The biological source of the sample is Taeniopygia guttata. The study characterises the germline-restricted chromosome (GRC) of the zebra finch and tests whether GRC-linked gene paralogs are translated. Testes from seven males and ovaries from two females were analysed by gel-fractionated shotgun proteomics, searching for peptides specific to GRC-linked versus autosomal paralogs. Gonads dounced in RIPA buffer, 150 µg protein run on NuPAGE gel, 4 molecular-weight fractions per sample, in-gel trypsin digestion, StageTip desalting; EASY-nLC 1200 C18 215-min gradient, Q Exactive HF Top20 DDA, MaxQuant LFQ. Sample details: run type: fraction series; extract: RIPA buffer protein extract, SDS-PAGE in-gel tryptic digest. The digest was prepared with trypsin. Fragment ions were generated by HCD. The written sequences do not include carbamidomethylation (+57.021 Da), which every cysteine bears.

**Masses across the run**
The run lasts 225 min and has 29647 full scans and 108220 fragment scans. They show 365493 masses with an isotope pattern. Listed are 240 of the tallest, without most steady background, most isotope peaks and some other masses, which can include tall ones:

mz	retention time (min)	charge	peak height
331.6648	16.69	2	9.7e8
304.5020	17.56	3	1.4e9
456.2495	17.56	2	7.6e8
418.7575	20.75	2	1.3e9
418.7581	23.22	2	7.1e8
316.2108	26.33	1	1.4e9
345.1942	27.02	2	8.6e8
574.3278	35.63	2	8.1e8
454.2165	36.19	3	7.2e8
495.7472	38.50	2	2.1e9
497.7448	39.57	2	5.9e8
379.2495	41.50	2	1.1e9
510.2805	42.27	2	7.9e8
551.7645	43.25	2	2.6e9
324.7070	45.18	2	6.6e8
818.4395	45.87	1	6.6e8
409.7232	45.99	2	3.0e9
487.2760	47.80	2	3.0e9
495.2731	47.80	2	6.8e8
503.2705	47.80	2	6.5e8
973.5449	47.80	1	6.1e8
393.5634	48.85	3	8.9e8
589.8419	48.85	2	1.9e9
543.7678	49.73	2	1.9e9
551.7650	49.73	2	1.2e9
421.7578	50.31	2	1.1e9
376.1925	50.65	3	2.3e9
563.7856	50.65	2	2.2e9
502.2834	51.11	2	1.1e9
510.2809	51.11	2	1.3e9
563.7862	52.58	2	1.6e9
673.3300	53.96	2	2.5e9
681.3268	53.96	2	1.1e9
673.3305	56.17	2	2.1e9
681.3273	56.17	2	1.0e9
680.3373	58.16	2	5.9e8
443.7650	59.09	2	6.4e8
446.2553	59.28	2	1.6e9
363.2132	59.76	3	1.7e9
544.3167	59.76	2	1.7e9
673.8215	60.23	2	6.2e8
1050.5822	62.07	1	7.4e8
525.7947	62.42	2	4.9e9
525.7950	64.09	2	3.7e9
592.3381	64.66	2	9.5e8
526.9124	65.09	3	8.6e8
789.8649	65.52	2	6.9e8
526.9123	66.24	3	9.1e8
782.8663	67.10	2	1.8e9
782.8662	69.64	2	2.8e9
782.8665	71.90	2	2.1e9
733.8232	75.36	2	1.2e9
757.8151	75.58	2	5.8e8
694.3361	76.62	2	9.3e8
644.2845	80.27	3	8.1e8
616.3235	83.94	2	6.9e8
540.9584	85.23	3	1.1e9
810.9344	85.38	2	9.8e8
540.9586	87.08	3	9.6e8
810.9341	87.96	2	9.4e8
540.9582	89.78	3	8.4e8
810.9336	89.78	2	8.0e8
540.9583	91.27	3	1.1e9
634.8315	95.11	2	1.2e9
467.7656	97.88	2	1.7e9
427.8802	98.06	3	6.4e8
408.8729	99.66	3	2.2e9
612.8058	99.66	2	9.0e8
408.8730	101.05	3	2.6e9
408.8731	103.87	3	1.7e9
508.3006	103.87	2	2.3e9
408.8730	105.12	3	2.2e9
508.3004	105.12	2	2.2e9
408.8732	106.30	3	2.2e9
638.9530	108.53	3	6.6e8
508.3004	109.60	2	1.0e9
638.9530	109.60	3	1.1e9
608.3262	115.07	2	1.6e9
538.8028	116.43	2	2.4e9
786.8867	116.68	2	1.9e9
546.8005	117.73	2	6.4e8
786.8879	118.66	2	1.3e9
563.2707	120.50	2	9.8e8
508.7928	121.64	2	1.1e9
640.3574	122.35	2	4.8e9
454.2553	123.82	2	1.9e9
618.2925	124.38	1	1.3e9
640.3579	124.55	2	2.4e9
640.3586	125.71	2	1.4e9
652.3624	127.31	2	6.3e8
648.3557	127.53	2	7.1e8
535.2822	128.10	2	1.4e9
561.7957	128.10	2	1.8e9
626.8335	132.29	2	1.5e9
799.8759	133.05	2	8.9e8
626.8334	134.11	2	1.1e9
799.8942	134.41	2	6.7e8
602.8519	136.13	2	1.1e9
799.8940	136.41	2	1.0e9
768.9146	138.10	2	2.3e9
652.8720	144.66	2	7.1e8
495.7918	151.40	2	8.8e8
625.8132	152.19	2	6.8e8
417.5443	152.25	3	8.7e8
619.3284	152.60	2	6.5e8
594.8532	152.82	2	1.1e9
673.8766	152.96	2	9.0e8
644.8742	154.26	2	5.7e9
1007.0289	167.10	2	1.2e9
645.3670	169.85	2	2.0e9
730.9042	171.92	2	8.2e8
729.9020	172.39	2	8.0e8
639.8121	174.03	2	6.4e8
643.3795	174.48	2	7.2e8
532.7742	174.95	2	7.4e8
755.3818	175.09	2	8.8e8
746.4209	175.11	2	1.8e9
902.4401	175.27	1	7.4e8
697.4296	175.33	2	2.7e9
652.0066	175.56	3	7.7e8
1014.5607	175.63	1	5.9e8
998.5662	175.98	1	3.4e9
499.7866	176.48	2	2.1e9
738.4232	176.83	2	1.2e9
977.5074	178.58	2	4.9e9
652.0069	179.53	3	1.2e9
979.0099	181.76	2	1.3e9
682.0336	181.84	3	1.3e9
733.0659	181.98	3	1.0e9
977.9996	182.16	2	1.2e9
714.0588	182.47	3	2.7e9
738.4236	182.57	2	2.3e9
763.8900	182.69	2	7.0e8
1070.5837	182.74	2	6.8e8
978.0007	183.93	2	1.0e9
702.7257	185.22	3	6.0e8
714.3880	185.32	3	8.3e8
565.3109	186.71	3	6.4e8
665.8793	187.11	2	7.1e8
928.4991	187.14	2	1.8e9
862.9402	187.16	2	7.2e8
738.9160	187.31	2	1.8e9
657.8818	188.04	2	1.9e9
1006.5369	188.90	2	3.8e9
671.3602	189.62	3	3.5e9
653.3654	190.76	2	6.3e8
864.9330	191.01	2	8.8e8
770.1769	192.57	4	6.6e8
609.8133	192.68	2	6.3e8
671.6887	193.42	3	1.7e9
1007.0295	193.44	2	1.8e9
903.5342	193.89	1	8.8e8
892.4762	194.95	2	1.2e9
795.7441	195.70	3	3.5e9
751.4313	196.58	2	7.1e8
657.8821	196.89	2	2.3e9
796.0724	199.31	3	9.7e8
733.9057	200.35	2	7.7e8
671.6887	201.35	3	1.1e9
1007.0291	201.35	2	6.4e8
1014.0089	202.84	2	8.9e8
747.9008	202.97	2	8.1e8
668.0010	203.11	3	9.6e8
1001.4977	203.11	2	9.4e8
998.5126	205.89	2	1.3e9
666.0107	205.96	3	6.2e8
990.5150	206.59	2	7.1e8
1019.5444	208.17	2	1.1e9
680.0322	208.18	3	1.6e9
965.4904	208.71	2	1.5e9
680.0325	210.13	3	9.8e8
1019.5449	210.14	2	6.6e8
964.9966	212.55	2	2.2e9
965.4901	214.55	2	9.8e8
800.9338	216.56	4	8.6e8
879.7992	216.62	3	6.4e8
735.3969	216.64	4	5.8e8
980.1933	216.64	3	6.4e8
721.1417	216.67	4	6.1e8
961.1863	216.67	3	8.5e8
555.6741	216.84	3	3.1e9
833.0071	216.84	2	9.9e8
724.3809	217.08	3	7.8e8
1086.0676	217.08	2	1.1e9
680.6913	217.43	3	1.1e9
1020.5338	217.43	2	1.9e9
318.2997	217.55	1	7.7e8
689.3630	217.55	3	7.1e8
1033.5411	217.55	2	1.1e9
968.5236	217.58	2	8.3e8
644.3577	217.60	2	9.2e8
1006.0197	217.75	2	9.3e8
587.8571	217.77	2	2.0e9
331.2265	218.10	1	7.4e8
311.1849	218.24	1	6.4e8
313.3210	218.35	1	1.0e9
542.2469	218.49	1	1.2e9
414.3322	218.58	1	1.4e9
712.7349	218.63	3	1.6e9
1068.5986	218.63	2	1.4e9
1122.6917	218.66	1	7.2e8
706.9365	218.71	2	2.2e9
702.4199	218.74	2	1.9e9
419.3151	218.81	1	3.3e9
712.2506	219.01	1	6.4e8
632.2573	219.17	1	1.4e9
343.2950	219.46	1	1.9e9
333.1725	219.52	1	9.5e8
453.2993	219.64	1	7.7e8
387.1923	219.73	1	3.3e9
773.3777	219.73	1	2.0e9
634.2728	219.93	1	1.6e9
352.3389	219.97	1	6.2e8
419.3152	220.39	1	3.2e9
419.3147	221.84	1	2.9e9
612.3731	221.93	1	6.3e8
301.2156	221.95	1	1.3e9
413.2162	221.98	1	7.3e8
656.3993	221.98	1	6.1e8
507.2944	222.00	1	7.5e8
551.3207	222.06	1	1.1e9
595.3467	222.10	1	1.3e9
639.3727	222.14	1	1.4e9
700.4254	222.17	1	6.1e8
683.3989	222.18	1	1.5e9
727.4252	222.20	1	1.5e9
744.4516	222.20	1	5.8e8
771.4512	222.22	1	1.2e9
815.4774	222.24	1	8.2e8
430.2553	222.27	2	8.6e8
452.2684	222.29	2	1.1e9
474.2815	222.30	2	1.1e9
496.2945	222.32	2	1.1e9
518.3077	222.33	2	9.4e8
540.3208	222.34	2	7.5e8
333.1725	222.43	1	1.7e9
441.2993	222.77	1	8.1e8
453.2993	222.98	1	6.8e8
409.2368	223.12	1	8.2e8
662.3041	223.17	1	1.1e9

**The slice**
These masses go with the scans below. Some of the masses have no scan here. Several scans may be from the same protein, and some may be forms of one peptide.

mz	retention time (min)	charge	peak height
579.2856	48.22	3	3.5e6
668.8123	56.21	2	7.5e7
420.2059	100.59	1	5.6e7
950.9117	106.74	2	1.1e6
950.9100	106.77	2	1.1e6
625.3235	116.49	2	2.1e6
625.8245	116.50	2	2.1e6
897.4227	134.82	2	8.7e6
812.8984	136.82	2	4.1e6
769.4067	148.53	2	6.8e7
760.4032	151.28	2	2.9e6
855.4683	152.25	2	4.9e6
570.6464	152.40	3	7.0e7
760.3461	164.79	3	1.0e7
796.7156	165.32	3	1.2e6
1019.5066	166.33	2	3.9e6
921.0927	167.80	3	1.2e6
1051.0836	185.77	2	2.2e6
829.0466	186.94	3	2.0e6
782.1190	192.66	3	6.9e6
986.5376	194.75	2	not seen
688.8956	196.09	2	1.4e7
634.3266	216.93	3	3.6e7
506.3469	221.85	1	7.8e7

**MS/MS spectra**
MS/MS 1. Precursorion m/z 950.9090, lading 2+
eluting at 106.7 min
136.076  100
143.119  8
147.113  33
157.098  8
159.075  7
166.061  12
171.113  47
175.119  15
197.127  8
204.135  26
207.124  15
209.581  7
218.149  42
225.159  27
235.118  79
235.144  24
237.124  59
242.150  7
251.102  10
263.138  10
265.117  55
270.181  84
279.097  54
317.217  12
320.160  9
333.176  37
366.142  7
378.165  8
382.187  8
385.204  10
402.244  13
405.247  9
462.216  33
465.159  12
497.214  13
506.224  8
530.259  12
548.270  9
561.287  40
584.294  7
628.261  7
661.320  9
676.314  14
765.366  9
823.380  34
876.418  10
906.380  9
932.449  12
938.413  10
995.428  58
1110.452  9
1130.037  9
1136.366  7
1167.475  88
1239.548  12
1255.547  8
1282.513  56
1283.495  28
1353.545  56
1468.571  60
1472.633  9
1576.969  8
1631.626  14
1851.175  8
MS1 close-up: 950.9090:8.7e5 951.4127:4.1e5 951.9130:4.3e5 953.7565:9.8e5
Peptide candidates:
  LGVYDADGDGDFDVEDAK (0.99)
Protein: Aspartate beta-hydroxylase (LOC121468029, A0A674GTV9)
Annotated peaks: immonium Y 136.076; a2 143.119; y1 147.113; internal-GV 157.098; b2 171.113; y2 218.149; internal-VY-CO 235.144; internal-YD-CO 251.102; internal-VY 263.138; b3 270.181; internal-YD 279.097; internal-GVY 320.160; y3 333.176; internal-VYD 378.165; y4 462.216; internal-YDAD 465.159; b5-H2O 530.259; b5 548.270; y5 561.287; y6 676.314; y7 823.380; b9 906.380; y8 938.413; y9 995.428; y10 1110.452; y11 1167.475; y12 1282.513; y13 1353.545; y14 1468.571; y15 1631.626

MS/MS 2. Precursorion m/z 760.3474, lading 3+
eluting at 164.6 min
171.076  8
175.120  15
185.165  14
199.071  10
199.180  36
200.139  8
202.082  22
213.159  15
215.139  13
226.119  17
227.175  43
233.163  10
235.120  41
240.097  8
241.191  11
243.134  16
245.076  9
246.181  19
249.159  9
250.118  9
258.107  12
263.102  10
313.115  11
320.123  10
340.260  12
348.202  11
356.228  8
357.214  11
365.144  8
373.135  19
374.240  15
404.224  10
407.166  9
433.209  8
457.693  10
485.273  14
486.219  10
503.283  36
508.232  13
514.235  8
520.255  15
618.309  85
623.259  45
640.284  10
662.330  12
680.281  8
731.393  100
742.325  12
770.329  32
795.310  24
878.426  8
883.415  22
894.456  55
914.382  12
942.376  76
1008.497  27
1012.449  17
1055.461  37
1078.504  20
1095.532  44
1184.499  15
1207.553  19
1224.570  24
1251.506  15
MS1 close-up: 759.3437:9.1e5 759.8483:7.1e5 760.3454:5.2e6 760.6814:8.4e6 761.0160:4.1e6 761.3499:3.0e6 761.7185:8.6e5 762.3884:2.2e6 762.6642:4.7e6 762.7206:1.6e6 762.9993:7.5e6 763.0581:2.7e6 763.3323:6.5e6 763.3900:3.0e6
Peptide candidates:
  GDPHLCDFLESNYLDEQVK (0.99)
Protein: Ferritin (LOC121468831, A0A674HIA4)
Annotated peaks: internal-SN 202.082; internal-LE-CO 215.139; internal-PH 235.120; internal-EQ-H2O 240.097; internal-LE 243.134; internal-DE 245.076; y2 246.181; internal-EQ 258.107; internal-DF 263.102; internal-PHL 348.202; y3-H2O 356.228; y3-NH3 357.214; internal-SNY 365.144; internal-DEQ 373.135; y3 374.240; b4 407.166; y4-H2O 485.273; internal-LDEQ 486.219; y4 503.283; internal-PHLC 508.232; b5 520.255; y5 618.309; internal-PHLCD 623.259; b6 680.281; y6 731.393; internal-PHLCDF 770.329; b7 795.310; y7 894.456; a8 914.382; b8 942.376; y8 1008.497; b9 1055.461; y9-NH3 1078.504; y9 1095.532; b10 1184.499; y10-NH3 1207.553; y10 1224.570

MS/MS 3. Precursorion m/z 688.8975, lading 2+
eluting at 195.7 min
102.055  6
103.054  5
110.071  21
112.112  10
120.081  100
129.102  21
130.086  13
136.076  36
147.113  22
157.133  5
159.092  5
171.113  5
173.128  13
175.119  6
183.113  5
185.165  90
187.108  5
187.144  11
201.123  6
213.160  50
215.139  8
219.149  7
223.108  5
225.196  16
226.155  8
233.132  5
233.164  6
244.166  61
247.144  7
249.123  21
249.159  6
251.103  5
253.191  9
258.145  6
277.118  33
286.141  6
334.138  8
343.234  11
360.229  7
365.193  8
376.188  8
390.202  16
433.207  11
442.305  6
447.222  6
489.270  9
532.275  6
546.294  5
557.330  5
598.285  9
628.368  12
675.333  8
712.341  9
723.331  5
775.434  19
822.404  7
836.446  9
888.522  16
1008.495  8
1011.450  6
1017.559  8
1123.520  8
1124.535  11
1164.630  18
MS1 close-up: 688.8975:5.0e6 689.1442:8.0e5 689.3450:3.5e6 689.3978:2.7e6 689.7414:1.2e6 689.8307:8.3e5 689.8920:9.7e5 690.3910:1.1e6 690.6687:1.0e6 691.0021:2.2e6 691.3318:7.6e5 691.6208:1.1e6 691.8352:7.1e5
Peptide candidates:
  IVFELFADVVPK (0.99)
Protein: Peptidyl-prolyl cis-trans isomerase D (B5G2Z0)
Annotated peaks: immonium E 102.055; immonium F 120.081; y1-H2O 129.102; y1-NH3 130.086; y1 147.113; a2 185.165; b2 213.160; internal-VF-CO 219.149; y2-H2O 226.155; y2 244.166; internal-VF 247.144; internal-FE-CO 249.123; internal-FE 277.118; internal-ADV 286.141; internal-FAD 334.138; y3 343.234; b3 360.229; internal-VFE 376.188; internal-FEL 390.202; internal-FADV 433.207; y4 442.305; internal-LFAD 447.222; b4 489.270; y5 557.330; y6 628.368; y7 775.434; y8 888.522; y9 1017.559; y10 1164.630

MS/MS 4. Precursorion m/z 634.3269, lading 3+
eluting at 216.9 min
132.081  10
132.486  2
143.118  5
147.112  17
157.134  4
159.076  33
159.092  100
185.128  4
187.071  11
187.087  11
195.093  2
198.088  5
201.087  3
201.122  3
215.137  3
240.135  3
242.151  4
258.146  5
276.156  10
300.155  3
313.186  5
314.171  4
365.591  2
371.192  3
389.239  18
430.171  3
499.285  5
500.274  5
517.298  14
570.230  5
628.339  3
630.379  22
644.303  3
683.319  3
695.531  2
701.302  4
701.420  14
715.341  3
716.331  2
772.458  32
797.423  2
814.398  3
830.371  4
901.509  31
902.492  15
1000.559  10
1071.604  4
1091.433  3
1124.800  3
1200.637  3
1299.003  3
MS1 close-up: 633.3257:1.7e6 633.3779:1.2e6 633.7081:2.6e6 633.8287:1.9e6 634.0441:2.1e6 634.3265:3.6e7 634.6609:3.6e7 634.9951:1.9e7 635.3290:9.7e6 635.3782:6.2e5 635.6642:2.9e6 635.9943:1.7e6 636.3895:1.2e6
Peptide candidates:
  DAWGSALEAVEAALQLEK (0.99)
Protein: Ferritin (LOC121468831, A0A674HIA4)
Annotated peaks: y1 147.112; internal-AL-CO 157.134; a2 159.076; immonium W 159.092; internal-AL 185.128; b2 187.071; internal-EA 201.087; internal-LQ 242.151; y2-H2O 258.146; y2 276.156; internal-EAV 300.155; internal-ALQ 313.186; internal-ALE 314.171; internal-QLE 371.192; y3 389.239; b4 430.171; y4-H2O 499.285; y4-NH3 500.274; y4 517.298; b6-H2O 570.230; y5 630.379; b7-H2O 683.319; y6 701.420; y7 772.458; b8 830.371; y8 901.509; y9 1000.559; y10 1071.604; y11 1200.637

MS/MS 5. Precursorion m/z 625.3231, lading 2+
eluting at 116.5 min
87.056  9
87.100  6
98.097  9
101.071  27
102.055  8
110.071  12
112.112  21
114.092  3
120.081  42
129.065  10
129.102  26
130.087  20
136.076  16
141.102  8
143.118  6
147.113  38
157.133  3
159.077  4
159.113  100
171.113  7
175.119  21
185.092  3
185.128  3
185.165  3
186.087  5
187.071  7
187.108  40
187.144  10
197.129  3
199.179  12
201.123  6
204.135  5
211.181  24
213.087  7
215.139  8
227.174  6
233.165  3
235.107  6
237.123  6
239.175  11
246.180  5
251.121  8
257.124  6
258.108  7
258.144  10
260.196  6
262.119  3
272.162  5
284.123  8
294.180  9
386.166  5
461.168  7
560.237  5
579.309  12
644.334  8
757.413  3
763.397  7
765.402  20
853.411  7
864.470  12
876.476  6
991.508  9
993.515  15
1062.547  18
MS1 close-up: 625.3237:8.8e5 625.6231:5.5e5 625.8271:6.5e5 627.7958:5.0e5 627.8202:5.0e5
Peptide candidates:
  AGQEVSVAFWR (0.99)
Protein: Protein arginine methyltransferase 5 (PRMT5, A0A674GG82)
Annotated peaks: a2 101.071; immonium E 102.055; immonium F 120.081; b2 129.065; y1 175.119; b3 257.124; internal-SVA 258.144; b4 386.166; y6 765.402; y7 864.470; y8 993.515

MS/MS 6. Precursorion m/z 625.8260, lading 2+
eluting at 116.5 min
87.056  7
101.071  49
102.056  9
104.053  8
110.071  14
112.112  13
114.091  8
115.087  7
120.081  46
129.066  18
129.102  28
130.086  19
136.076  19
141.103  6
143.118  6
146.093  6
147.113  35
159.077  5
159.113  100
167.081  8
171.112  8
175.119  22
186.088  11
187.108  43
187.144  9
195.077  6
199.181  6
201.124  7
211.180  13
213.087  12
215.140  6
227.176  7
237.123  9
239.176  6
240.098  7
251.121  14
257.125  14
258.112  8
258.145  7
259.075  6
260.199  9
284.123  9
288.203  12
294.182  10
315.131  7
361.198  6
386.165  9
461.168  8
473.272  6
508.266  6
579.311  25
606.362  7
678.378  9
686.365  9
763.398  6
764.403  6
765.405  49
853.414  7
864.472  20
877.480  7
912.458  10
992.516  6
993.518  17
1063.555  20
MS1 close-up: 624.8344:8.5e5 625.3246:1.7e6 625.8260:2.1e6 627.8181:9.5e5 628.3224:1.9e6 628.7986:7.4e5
Peptide candidates:
  AGQEVSVAFWR at M+1 (0.99)
Protein: Protein arginine methyltransferase 5 (PRMT5, A0A674GG82)
Annotated peaks: a2 101.071; immonium E 102.056; immonium F 120.081; b2 129.066; y1 175.119; b3-NH3 240.098; b3 257.125; internal-SVA 258.145; internal-GQE 315.131; y2 361.198; b4 386.165; y3 508.266; y4 579.311; y5 678.378; y6 765.405; y7 864.472; y8 993.518

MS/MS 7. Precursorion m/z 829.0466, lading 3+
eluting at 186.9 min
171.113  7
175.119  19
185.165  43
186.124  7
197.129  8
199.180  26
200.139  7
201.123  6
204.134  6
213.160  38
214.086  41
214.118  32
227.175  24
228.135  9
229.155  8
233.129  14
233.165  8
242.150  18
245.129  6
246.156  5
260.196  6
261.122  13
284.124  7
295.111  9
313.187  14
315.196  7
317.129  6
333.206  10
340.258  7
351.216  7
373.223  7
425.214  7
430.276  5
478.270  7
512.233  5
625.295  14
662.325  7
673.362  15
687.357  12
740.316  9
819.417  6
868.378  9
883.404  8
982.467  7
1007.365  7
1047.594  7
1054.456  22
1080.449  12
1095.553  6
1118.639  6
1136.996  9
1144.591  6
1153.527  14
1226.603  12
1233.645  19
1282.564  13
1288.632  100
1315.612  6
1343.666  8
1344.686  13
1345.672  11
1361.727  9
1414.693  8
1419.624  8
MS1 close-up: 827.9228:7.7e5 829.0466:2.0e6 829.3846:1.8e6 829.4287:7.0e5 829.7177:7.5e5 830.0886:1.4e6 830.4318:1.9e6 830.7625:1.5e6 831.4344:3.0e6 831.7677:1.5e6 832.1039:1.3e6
Peptide candidates:
  VLIFDDSFEHEVWQDAESYR (0.99)
Protein: Aspartate beta-hydroxylase (LOC121468029, A0A674GTV9)
Annotated peaks: y1 175.119; a2 185.165; b2 213.160; y3 425.214; y5 625.295; y6 740.316; y7 868.378; y8 1054.456; y17²⁺ 1080.449; y18²⁺ 1136.996; y9 1153.527; y10 1282.564; y11 1419.624

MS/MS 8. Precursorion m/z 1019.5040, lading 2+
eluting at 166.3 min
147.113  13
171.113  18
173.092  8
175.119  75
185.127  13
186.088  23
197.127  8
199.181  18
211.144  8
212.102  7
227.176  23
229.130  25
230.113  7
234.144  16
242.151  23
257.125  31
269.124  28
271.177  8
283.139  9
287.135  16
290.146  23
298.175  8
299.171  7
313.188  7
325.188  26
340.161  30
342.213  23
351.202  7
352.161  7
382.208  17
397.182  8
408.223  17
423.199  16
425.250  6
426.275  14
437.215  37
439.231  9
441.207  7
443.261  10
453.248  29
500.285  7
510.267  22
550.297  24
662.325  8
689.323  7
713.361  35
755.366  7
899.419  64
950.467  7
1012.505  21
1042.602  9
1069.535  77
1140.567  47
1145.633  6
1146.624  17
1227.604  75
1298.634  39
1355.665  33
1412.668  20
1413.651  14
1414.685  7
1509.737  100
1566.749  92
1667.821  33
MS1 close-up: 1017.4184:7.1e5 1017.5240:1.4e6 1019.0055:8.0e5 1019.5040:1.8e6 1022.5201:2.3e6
Peptide candidates:
  LAGGATGPGGASAGLGEYLFDR at M+1 (0.99)
Protein: Ferritin (LOC121468831, A0A674HIA4)
Annotated peaks: internal-GL 171.113; internal-AT 173.092; y1 175.119; b2 185.127; internal-AGG 186.088; internal-GPG 212.102; internal-GAT 230.113; b3 242.151; internal-AGGA 257.125; internal-GPGG 269.124; a4 271.177; internal-PGGA 283.139; internal-GGAT 287.135; y2 290.146; b4 299.171; y3 437.215; internal-PGGASA 441.207; b6-H2O 453.248; b7-H2O 510.267; y4 550.297; y5 713.361; y15²⁺ 755.366; y7 899.419; b13-H2O 950.467; y8 1012.505; y9 1069.535; y10 1140.567; y11 1227.604; y12 1298.634; y13 1355.665; y14 1412.668; y15 1509.737; y16 1566.749; y17 1667.821

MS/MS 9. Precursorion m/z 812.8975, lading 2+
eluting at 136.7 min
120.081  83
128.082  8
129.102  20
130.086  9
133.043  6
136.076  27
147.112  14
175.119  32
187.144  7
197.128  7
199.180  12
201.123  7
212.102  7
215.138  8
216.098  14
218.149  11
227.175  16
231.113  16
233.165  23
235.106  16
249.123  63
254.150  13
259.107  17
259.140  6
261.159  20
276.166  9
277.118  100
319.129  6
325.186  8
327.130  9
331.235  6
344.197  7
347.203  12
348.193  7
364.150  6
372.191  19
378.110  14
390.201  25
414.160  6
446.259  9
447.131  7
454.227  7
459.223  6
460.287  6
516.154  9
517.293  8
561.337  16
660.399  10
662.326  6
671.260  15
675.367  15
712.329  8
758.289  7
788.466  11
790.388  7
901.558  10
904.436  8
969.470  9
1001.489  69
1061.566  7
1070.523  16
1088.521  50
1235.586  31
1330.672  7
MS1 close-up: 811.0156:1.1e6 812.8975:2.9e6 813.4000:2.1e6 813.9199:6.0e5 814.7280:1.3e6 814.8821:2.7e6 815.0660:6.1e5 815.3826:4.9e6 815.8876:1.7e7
Peptide candidates:
  EFLFSPNDSAADIAK (0.99)
Protein: Ubiquitin-like protein 3 (UBL3, A0A674GUT2)
Annotated peaks: immonium F 120.081; y1-H2O 129.102; y1-NH3 130.086; y1 147.112; y2-NH3 201.123; internal-PN 212.102; y2 218.149; internal-FL-CO 233.165; internal-FS 235.106; a2 249.123; b2-H2O 259.107; internal-FL 261.159; b2 277.118; internal-PND 327.130; y3 331.235; internal-LFS 348.193; b3-H2O 372.191; b3 390.201; internal-SPND 414.160; y4 446.259; y5 517.293; y7 675.367; y8 790.388; y9 904.436; y10 1001.489; y11 1088.521; y12 1235.586; y13-H2O 1330.672

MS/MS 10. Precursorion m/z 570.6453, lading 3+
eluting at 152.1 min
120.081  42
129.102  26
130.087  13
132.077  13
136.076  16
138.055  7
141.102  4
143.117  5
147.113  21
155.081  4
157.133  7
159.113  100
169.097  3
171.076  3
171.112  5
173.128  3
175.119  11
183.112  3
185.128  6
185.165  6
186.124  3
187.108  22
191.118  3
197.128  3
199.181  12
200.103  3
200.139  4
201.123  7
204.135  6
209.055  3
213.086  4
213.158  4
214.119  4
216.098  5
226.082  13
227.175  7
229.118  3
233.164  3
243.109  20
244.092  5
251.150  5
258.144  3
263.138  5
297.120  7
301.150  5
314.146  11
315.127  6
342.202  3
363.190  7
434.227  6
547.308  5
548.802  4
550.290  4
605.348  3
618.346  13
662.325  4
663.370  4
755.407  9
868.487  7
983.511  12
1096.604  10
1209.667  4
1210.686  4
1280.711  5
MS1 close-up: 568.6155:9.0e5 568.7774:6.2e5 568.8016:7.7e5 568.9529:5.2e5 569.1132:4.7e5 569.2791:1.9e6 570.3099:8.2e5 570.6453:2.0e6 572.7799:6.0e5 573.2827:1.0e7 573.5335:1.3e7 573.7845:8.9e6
Peptide candidates:
  SVNQALLDLHALASEK at M+1 (0.98)
Protein: Ferritin (LOC121468831, A0A674HIA4)
Annotated peaks: y1-H2O 129.102; y1-NH3 130.087; y1 147.113; internal-AL-CO 157.133; a2 159.113; b2-H2O 169.097; internal-AL 185.128; internal-VN-CO 186.124; b2 187.108; internal-LL-CO 199.181; internal-QA 200.103; internal-LD-CO 201.123; internal-VN 214.119; internal-LL 227.175; internal-LD 229.118; internal-NQ 243.109; internal-LH 251.150; y2-H2O 258.144; b3 301.150; internal-NQA 314.146; internal-LLD 342.202; y3 363.190; y4 434.227; y5 547.308; y10²⁺ 548.802; y11²⁺ 605.348; y6 618.346; y7 755.407; y8 868.487; y9 983.511; y10 1096.604; y11 1209.667; y12 1280.711

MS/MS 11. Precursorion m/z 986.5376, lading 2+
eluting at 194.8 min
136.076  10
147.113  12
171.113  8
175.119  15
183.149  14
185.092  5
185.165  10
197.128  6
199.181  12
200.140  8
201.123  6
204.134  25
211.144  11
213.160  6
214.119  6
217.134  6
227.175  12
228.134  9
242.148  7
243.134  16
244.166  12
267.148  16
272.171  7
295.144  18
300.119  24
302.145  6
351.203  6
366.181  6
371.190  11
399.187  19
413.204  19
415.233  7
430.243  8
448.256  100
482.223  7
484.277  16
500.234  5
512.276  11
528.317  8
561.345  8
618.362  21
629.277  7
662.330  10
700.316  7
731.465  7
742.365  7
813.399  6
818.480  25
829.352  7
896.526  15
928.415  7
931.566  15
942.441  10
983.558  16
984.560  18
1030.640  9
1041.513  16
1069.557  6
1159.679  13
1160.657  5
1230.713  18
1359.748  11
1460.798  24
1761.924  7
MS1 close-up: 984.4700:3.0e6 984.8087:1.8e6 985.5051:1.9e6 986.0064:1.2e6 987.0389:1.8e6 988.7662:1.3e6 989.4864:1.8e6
Peptide candidates:
  LPSDVTEAEVISLGLPFGK (0.99)
Protein: Polypyrimidine tract-binding protein 1 (PTBP1, A0A674GIW1)
Annotated peaks: y1 147.113; internal-LG 171.113; a2 183.149; internal-PS 185.092; internal-VI-CO 185.165; internal-VT 201.123; y2 204.134; b2 211.144; internal-VI 213.160; internal-PSD 300.119; y3 351.203; internal-PSDV 399.187; b4 413.204; internal-GLPF 415.233; y4-H2O 430.243; y4 448.256; a5 484.277; internal-PSDVT 500.234; b5 512.276; y5 561.345; y6 618.362; internal-PSDVTE 629.277; b7 742.365; b8 813.399; y8 818.480; y9 931.566; b9 942.441; y10 1030.640; b10 1041.513; y11 1159.679; y12 1230.713; y13 1359.748; y14 1460.798; y17 1761.924

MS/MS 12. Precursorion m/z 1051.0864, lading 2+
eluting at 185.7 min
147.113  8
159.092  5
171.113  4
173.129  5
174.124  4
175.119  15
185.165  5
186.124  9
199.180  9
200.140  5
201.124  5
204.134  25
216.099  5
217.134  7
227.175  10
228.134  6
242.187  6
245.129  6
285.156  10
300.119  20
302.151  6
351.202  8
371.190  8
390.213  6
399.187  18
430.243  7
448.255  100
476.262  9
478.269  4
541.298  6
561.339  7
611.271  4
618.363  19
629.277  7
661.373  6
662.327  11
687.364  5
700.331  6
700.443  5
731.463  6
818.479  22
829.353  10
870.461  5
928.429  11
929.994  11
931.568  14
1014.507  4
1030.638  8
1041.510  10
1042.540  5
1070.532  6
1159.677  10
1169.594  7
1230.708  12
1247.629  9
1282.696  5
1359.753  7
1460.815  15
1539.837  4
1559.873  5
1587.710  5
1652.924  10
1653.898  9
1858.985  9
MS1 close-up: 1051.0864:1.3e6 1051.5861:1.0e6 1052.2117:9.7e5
Peptide candidates:
  KLPSDVTEAEVISLGLPFGK at M+1 (0.99)
Protein: Polypyrimidine tract-binding protein 1 (PTBP1, A0A674GIW1)
Annotated peaks: y1 147.113; internal-LG 171.113; internal-VT-CO 173.129; y2-H2O 186.124; internal-VT 201.124; y2 204.134; internal-PF-CO 217.134; b2 242.187; internal-PF 245.129; internal-PSD 300.119; internal-PFG 302.151; y3 351.202; internal-PSDV 399.187; y4-H2O 430.243; y4 448.255; b5 541.298; y5 561.339; y6 618.363; internal-PSDVTE 629.277; y8 818.479; b8 870.461; y18²⁺ 929.994; y9 931.568; y10 1030.638; a10 1042.540; b10 1070.532; y11 1159.677; b11 1169.594; y12 1230.708; b12 1282.696; y13 1359.753; y14 1460.815; b15 1539.837; y15 1559.873; b16 1652.924; y18 1858.985

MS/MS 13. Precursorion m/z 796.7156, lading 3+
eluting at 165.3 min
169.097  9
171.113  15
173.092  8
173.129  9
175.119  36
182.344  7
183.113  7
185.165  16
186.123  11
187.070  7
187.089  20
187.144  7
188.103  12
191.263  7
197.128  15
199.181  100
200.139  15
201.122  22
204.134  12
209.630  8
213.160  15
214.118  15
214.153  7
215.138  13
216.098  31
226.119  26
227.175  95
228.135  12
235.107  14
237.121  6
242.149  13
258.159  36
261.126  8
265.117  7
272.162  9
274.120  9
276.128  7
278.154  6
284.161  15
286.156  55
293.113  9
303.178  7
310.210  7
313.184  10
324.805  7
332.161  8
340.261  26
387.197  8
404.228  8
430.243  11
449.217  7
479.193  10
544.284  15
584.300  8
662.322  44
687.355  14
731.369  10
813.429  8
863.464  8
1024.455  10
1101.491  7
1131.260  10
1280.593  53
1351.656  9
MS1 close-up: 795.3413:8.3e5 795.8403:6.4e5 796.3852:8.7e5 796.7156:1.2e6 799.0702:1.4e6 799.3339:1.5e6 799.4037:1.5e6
Peptide candidates:
  VWYEWAVTAPACSALHNPTGR at M+2 (0.60)
Protein: Protein arginine methyltransferase 5 (PRMT5, A0A674GG82), if the peptide is right
Annotated peaks: y1 175.119; a2 258.159; internal-AVT 272.162; b2 286.156; y4 430.243; b3 449.217; internal-WYE 479.193; y5 544.284; y13 1351.656

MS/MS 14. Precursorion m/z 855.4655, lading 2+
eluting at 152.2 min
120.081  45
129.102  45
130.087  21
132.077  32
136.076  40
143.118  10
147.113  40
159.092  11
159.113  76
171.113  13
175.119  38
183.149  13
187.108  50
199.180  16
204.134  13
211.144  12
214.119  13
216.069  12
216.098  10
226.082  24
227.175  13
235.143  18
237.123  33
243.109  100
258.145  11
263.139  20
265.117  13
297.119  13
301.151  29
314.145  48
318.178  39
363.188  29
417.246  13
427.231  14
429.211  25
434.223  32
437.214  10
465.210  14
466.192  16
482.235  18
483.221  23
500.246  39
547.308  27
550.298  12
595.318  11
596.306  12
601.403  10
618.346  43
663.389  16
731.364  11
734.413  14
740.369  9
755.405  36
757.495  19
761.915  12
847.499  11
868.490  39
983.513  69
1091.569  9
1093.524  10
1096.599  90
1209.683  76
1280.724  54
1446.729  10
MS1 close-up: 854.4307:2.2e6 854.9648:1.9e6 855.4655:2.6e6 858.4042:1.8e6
Peptide candidates:
  SVNQALLDLHALASEK at M+1 (0.99)
Protein: Ferritin (LOC121468831, A0A674HIA4)
Annotated peaks: y1-H2O 129.102; y1-NH3 130.087; y1 147.113; a2 159.113; b2 187.108; internal-LL-CO 199.180; internal-VN 214.119; internal-LL 227.175; internal-NQ 243.109; y2-H2O 258.145; b3 301.151; internal-NQA 314.145; y3 363.188; internal-NQAL 427.231; b4 429.211; y4 434.223; internal-DLHA 437.214; b5-H2O 482.235; b5-NH3 483.221; b5 500.246; y5 547.308; b6-H2O 595.318; b6-NH3 596.306; y6 618.346; y7 755.405; y14²⁺ 761.915; y8 868.490; y9 983.513; y10 1096.599; y11 1209.683; y12 1280.724

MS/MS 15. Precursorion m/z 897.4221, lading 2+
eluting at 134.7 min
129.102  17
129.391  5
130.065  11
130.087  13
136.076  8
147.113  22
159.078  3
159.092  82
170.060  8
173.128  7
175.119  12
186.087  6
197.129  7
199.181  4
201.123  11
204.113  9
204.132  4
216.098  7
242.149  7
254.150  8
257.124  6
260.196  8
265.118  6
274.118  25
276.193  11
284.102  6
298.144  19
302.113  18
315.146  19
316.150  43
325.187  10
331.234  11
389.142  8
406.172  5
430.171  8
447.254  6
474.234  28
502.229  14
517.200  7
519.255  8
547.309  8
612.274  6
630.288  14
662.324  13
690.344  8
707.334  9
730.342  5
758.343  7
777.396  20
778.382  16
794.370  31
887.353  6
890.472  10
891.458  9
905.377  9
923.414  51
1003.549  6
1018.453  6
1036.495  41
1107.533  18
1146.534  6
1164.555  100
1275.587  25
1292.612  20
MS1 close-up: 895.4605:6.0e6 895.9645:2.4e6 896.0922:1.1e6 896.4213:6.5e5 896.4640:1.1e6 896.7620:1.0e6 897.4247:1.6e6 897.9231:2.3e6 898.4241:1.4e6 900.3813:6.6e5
Peptide candidates:
  LSDWQGAIESCSEALK (0.99)
Protein: Peptidyl-prolyl cis-trans isomerase D (B5G2Z0)
Annotated peaks: y1-H2O 129.102; y1-NH3 130.087; y1 147.113; immonium W 159.092; a2 173.128; internal-QG 186.087; b2 201.123; internal-GAI 242.149; internal-QGA 257.124; y2 260.196; internal-DW-CO 274.118; internal-DW 302.113; internal-WQ 315.146; b3 316.150; y3 331.234; internal-SDW 389.142; internal-DWQ 430.171; a4 474.234; b4 502.229; internal-SDWQ 517.200; y5 547.309; b5-H2O 612.274; b5 630.288; y6 707.334; b7 758.343; y7 794.370; y8 923.414; y9 1036.495; y10 1107.533; y11-H2O 1146.534; y11 1164.555; y12-NH3 1275.587; y12 1292.612

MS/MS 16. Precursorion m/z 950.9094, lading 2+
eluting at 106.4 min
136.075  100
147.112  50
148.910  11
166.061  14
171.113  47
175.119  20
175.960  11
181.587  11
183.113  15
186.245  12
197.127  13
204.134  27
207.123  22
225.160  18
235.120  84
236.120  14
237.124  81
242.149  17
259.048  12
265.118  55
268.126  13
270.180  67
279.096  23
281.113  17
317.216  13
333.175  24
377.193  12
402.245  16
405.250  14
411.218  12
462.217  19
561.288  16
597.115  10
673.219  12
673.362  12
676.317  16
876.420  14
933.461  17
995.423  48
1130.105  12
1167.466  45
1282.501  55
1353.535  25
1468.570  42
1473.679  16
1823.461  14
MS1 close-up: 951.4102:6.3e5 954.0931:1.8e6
The same precursor as scan 1 and at about the same time. Recurring here: that scan's y4, y5, y6, y9, y11, y12, y13 and y14.
Peptide candidates:
  LGVYDADGDGDFDVEDAK (0.99)
Protein: Aspartate beta-hydroxylase (LOC121468029, A0A674GTV9)
Annotated peaks: immonium Y 136.075; y1 147.112; b2 171.113; b3 270.180; internal-YD 279.096; y3 333.175; y4 462.217; y5 561.288; y6 676.317; y9 995.423; y11 1167.466; y12 1282.501; y13 1353.535; y14 1468.570

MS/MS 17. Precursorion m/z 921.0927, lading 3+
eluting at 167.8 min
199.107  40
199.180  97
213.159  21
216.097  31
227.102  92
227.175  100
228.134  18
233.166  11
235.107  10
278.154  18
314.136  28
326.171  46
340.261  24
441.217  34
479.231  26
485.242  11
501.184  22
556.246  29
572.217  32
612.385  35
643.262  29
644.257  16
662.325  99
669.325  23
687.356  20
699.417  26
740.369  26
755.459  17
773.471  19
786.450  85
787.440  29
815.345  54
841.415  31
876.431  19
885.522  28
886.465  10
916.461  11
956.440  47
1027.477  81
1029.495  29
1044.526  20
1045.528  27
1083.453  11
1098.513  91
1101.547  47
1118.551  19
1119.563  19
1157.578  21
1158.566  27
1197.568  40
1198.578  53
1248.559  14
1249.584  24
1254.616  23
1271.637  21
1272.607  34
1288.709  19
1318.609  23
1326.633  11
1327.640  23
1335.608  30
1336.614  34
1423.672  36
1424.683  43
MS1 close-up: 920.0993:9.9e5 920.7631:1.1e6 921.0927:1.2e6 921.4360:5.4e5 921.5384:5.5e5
Peptide candidates:
  HVYDNWPM[Oxidation]DWEEEQVSSPNILR at M+1 (0.75)
  HVYDNWPMDW[Oxidation]EEEQVSSPNILR at M+1 (0.10)
Protein: Ubiquitin-like protein 3 (UBL3, A0A674GUT2)
Annotated peaks (top candidate): y5 612.385; y6 699.417; y7 786.450; b6 815.345; y8 885.522

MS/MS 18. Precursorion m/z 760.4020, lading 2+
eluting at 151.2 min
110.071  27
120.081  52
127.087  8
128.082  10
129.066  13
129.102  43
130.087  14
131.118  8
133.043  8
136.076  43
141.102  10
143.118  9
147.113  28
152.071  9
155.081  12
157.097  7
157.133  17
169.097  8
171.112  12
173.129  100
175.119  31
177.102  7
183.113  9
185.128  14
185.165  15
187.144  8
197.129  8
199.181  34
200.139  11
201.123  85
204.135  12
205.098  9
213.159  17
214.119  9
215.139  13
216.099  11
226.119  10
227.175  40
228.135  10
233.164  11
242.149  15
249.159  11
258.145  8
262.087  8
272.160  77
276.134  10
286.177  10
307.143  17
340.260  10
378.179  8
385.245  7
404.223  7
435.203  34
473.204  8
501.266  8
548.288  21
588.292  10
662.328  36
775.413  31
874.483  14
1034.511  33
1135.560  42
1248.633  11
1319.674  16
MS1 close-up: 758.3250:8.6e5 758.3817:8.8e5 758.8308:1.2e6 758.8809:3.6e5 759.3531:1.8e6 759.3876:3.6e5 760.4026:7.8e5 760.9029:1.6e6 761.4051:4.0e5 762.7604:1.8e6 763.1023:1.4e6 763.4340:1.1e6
Peptide candidates:
  TVALTCVLNIGACK (0.99)
Protein: Peptidyl-prolyl cis-trans isomerase D (B5G2Z0)
Annotated peaks: internal-GA 129.066; y1-H2O 129.102; y1-NH3 130.087; immonium C(cam) 133.043; internal-VA-CO 143.118; y1 147.113; internal-AL-CO 157.133; internal-VA 171.112; a2 173.129; b2-H2O 183.113; internal-AL 185.128; internal-VL-CO 185.165; internal-LT-CO 187.144; internal-LT-H2O 197.129; internal-LN-CO 200.139; b2 201.123; internal-VL 213.159; internal-LT 215.139; internal-LN 228.135; internal-IGA 242.149; internal-TC 262.087; b3 272.160; internal-ALT 286.177; y2 307.143; y3 378.179; b4 385.245; y4 435.203; y5 548.288; y6 662.328; y7 775.413; y8 874.483; y9 1034.511; y10 1135.560; y11 1248.633; y12 1319.674

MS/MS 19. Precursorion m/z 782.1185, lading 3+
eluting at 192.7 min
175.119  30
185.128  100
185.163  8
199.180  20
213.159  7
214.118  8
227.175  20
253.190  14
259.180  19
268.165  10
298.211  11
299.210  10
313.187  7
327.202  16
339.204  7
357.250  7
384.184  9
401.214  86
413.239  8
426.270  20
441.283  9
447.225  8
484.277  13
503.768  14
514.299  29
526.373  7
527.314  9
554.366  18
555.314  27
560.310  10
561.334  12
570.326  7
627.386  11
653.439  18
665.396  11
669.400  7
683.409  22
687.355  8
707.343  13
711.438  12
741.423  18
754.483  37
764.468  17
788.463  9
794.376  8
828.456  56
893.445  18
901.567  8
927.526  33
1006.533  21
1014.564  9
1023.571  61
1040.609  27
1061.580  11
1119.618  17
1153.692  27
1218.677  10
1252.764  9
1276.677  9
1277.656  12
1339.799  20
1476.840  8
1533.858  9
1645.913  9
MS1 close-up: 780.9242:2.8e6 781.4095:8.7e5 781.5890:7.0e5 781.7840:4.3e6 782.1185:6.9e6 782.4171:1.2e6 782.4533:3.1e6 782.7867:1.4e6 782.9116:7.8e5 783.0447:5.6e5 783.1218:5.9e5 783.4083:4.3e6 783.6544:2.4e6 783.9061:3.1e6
Peptide candidates:
  IAIPGLSGTGHSVLLVSNLIPER at M+1 (0.99)
Protein: Polypyrimidine tract-binding protein 1 (PTBP1, A0A674GIW1)
Annotated peaks: y1 175.119; b2 185.128; internal-VL-CO 185.163; internal-LL-CO 199.180; internal-VL 213.159; internal-LL 227.175; internal-IPG 268.165; b3 298.211; internal-AIPG 339.204; y3-NH3 384.184; y3 401.214; y4 514.299; y5 627.386; y6 741.423; y7 828.456; y8 927.526; y20-H2O²⁺ 1014.564; y20²⁺ 1023.571; y9 1040.609; y10 1153.692; y11 1252.764; y12 1339.799; y13 1476.840

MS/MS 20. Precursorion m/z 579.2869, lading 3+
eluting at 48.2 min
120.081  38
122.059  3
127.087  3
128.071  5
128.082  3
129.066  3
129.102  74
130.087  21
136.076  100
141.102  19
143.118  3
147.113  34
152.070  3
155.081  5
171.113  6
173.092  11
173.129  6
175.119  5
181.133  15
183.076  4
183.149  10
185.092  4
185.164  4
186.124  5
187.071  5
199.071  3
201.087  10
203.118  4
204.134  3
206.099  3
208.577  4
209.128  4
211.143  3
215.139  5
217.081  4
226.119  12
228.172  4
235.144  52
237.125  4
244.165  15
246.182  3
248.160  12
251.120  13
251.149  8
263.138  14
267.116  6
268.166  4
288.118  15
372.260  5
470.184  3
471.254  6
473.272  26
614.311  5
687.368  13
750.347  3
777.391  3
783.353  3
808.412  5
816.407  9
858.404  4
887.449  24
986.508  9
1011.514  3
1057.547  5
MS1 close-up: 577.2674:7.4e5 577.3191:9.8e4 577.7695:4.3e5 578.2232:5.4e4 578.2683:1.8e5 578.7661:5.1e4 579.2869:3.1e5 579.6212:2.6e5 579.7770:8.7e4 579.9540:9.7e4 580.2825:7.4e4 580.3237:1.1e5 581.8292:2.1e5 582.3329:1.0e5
Peptide candidates:
  YVEASEAVAEEADKPK (0.99)
Protein: Peptidyl-prolyl cis-trans isomerase D (B5G2Z0)
Annotated peaks: y1-H2O 129.102; y1-NH3 130.087; immonium Y 136.076; internal-AV-CO 143.118; y1 147.113; internal-AV 171.113; internal-EA-CO 173.092; internal-EA-H2O 183.076; internal-AD 187.071; internal-SE-H2O 199.071; internal-EA 201.087; internal-SE 217.081; a2 235.144; y2 244.165; b2 263.138; internal-EAS 288.118; y3 372.260; y6 687.368; y7 816.407; y8 887.449; y9 986.508; y10 1057.547

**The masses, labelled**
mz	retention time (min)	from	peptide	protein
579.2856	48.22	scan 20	YVEASEAVAEEADKPK	Peptidyl-prolyl cis-trans isomerase D (B5G2Z0)
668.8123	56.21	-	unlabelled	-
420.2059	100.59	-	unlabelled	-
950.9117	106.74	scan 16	LGVYDADGDGDFDVEDAK	Aspartate beta-hydroxylase (A0A674GTV9)
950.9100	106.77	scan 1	LGVYDADGDGDFDVEDAK	Aspartate beta-hydroxylase (A0A674GTV9)
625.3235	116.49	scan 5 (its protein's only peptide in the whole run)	AGQEVSVAFWR	PRMT5 (rests on one peptide)
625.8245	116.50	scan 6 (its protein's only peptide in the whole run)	AGQEVSVAFWR at M+1	PRMT5 (rests on one peptide)
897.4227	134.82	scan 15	LSDWQGAIESCSEALK	Peptidyl-prolyl cis-trans isomerase D (B5G2Z0)
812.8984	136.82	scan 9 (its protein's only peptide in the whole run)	EFLFSPNDSAADIAK	UBL3 (rests on one peptide)
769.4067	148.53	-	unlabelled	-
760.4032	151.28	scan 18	TVALTCVLNIGACK	Peptidyl-prolyl cis-trans isomerase D (B5G2Z0)
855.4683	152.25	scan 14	SVNQALLDLHALASEK at M+1	Ferritin (A0A674HIA4)
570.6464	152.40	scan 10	SVNQALLDLHALASEK at M+1	Ferritin (A0A674HIA4)
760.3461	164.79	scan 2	GDPHLCDFLESNYLDEQVK	Ferritin (A0A674HIA4)
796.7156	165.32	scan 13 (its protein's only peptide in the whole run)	VWYEWAVTAPACSALHNPTGR at M+2 (uncertain)	PRMT5, if the peptide is right (rests on one peptide)
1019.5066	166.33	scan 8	LAGGATGPGGASAGLGEYLFDR at M+1	Ferritin (A0A674HIA4)
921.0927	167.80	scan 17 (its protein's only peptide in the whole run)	HVYDNWPM[Oxidation]DWEEEQVSSPNILR at M+1 (site uncertain)	UBL3 (rests on one peptide)
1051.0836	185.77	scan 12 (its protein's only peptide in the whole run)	KLPSDVTEAEVISLGLPFGK at M+1	PTBP1 (rests on one peptide)
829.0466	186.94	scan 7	VLIFDDSFEHEVWQDAESYR	Aspartate beta-hydroxylase (A0A674GTV9)
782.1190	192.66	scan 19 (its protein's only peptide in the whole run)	IAIPGLSGTGHSVLLVSNLIPER at M+1	PTBP1 (rests on one peptide)
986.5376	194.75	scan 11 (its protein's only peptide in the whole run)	LPSDVTEAEVISLGLPFGK	PTBP1 (rests on one peptide)
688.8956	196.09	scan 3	IVFELFADVVPK	Peptidyl-prolyl cis-trans isomerase D (B5G2Z0)
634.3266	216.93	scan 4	DAWGSALEAVEAALQLEK	Ferritin (A0A674HIA4)
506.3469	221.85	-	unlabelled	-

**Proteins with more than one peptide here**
- Scans 1, 7 and 16: 2 peptides of Aspartate beta-hydroxylase (LOC121468029, A0A674GTV9). These scans cover residues 73-90 and 707-726 of its 749 residues.
- Scans 2, 4, 8, 10 and 14: 4 peptides of Ferritin (LOC121468831, A0A674HIA4). These scans cover residues 177-229 and 244-265 of its 272 residues.
- Scans 3, 15, 18 and 20: 4 peptides of Peptidyl-prolyl cis-trans isomerase D (B5G2Z0). These scans cover residues 32-43, 252-267, 270-283 and 286-301 of its 374 residues.
- Scans 9 and 17: 2 peptides of Ubiquitin-like protein 3 (UBL3, A0A674GUT2). These scans cover residues 23-59 of its 150 residues.
- Scans 11, 12 and 19: 3 peptides of Polypyrimidine tract-binding protein 1 (PTBP1, A0A674GIW1). These scans cover residues 76-95 and 361-383 of its 566 residues.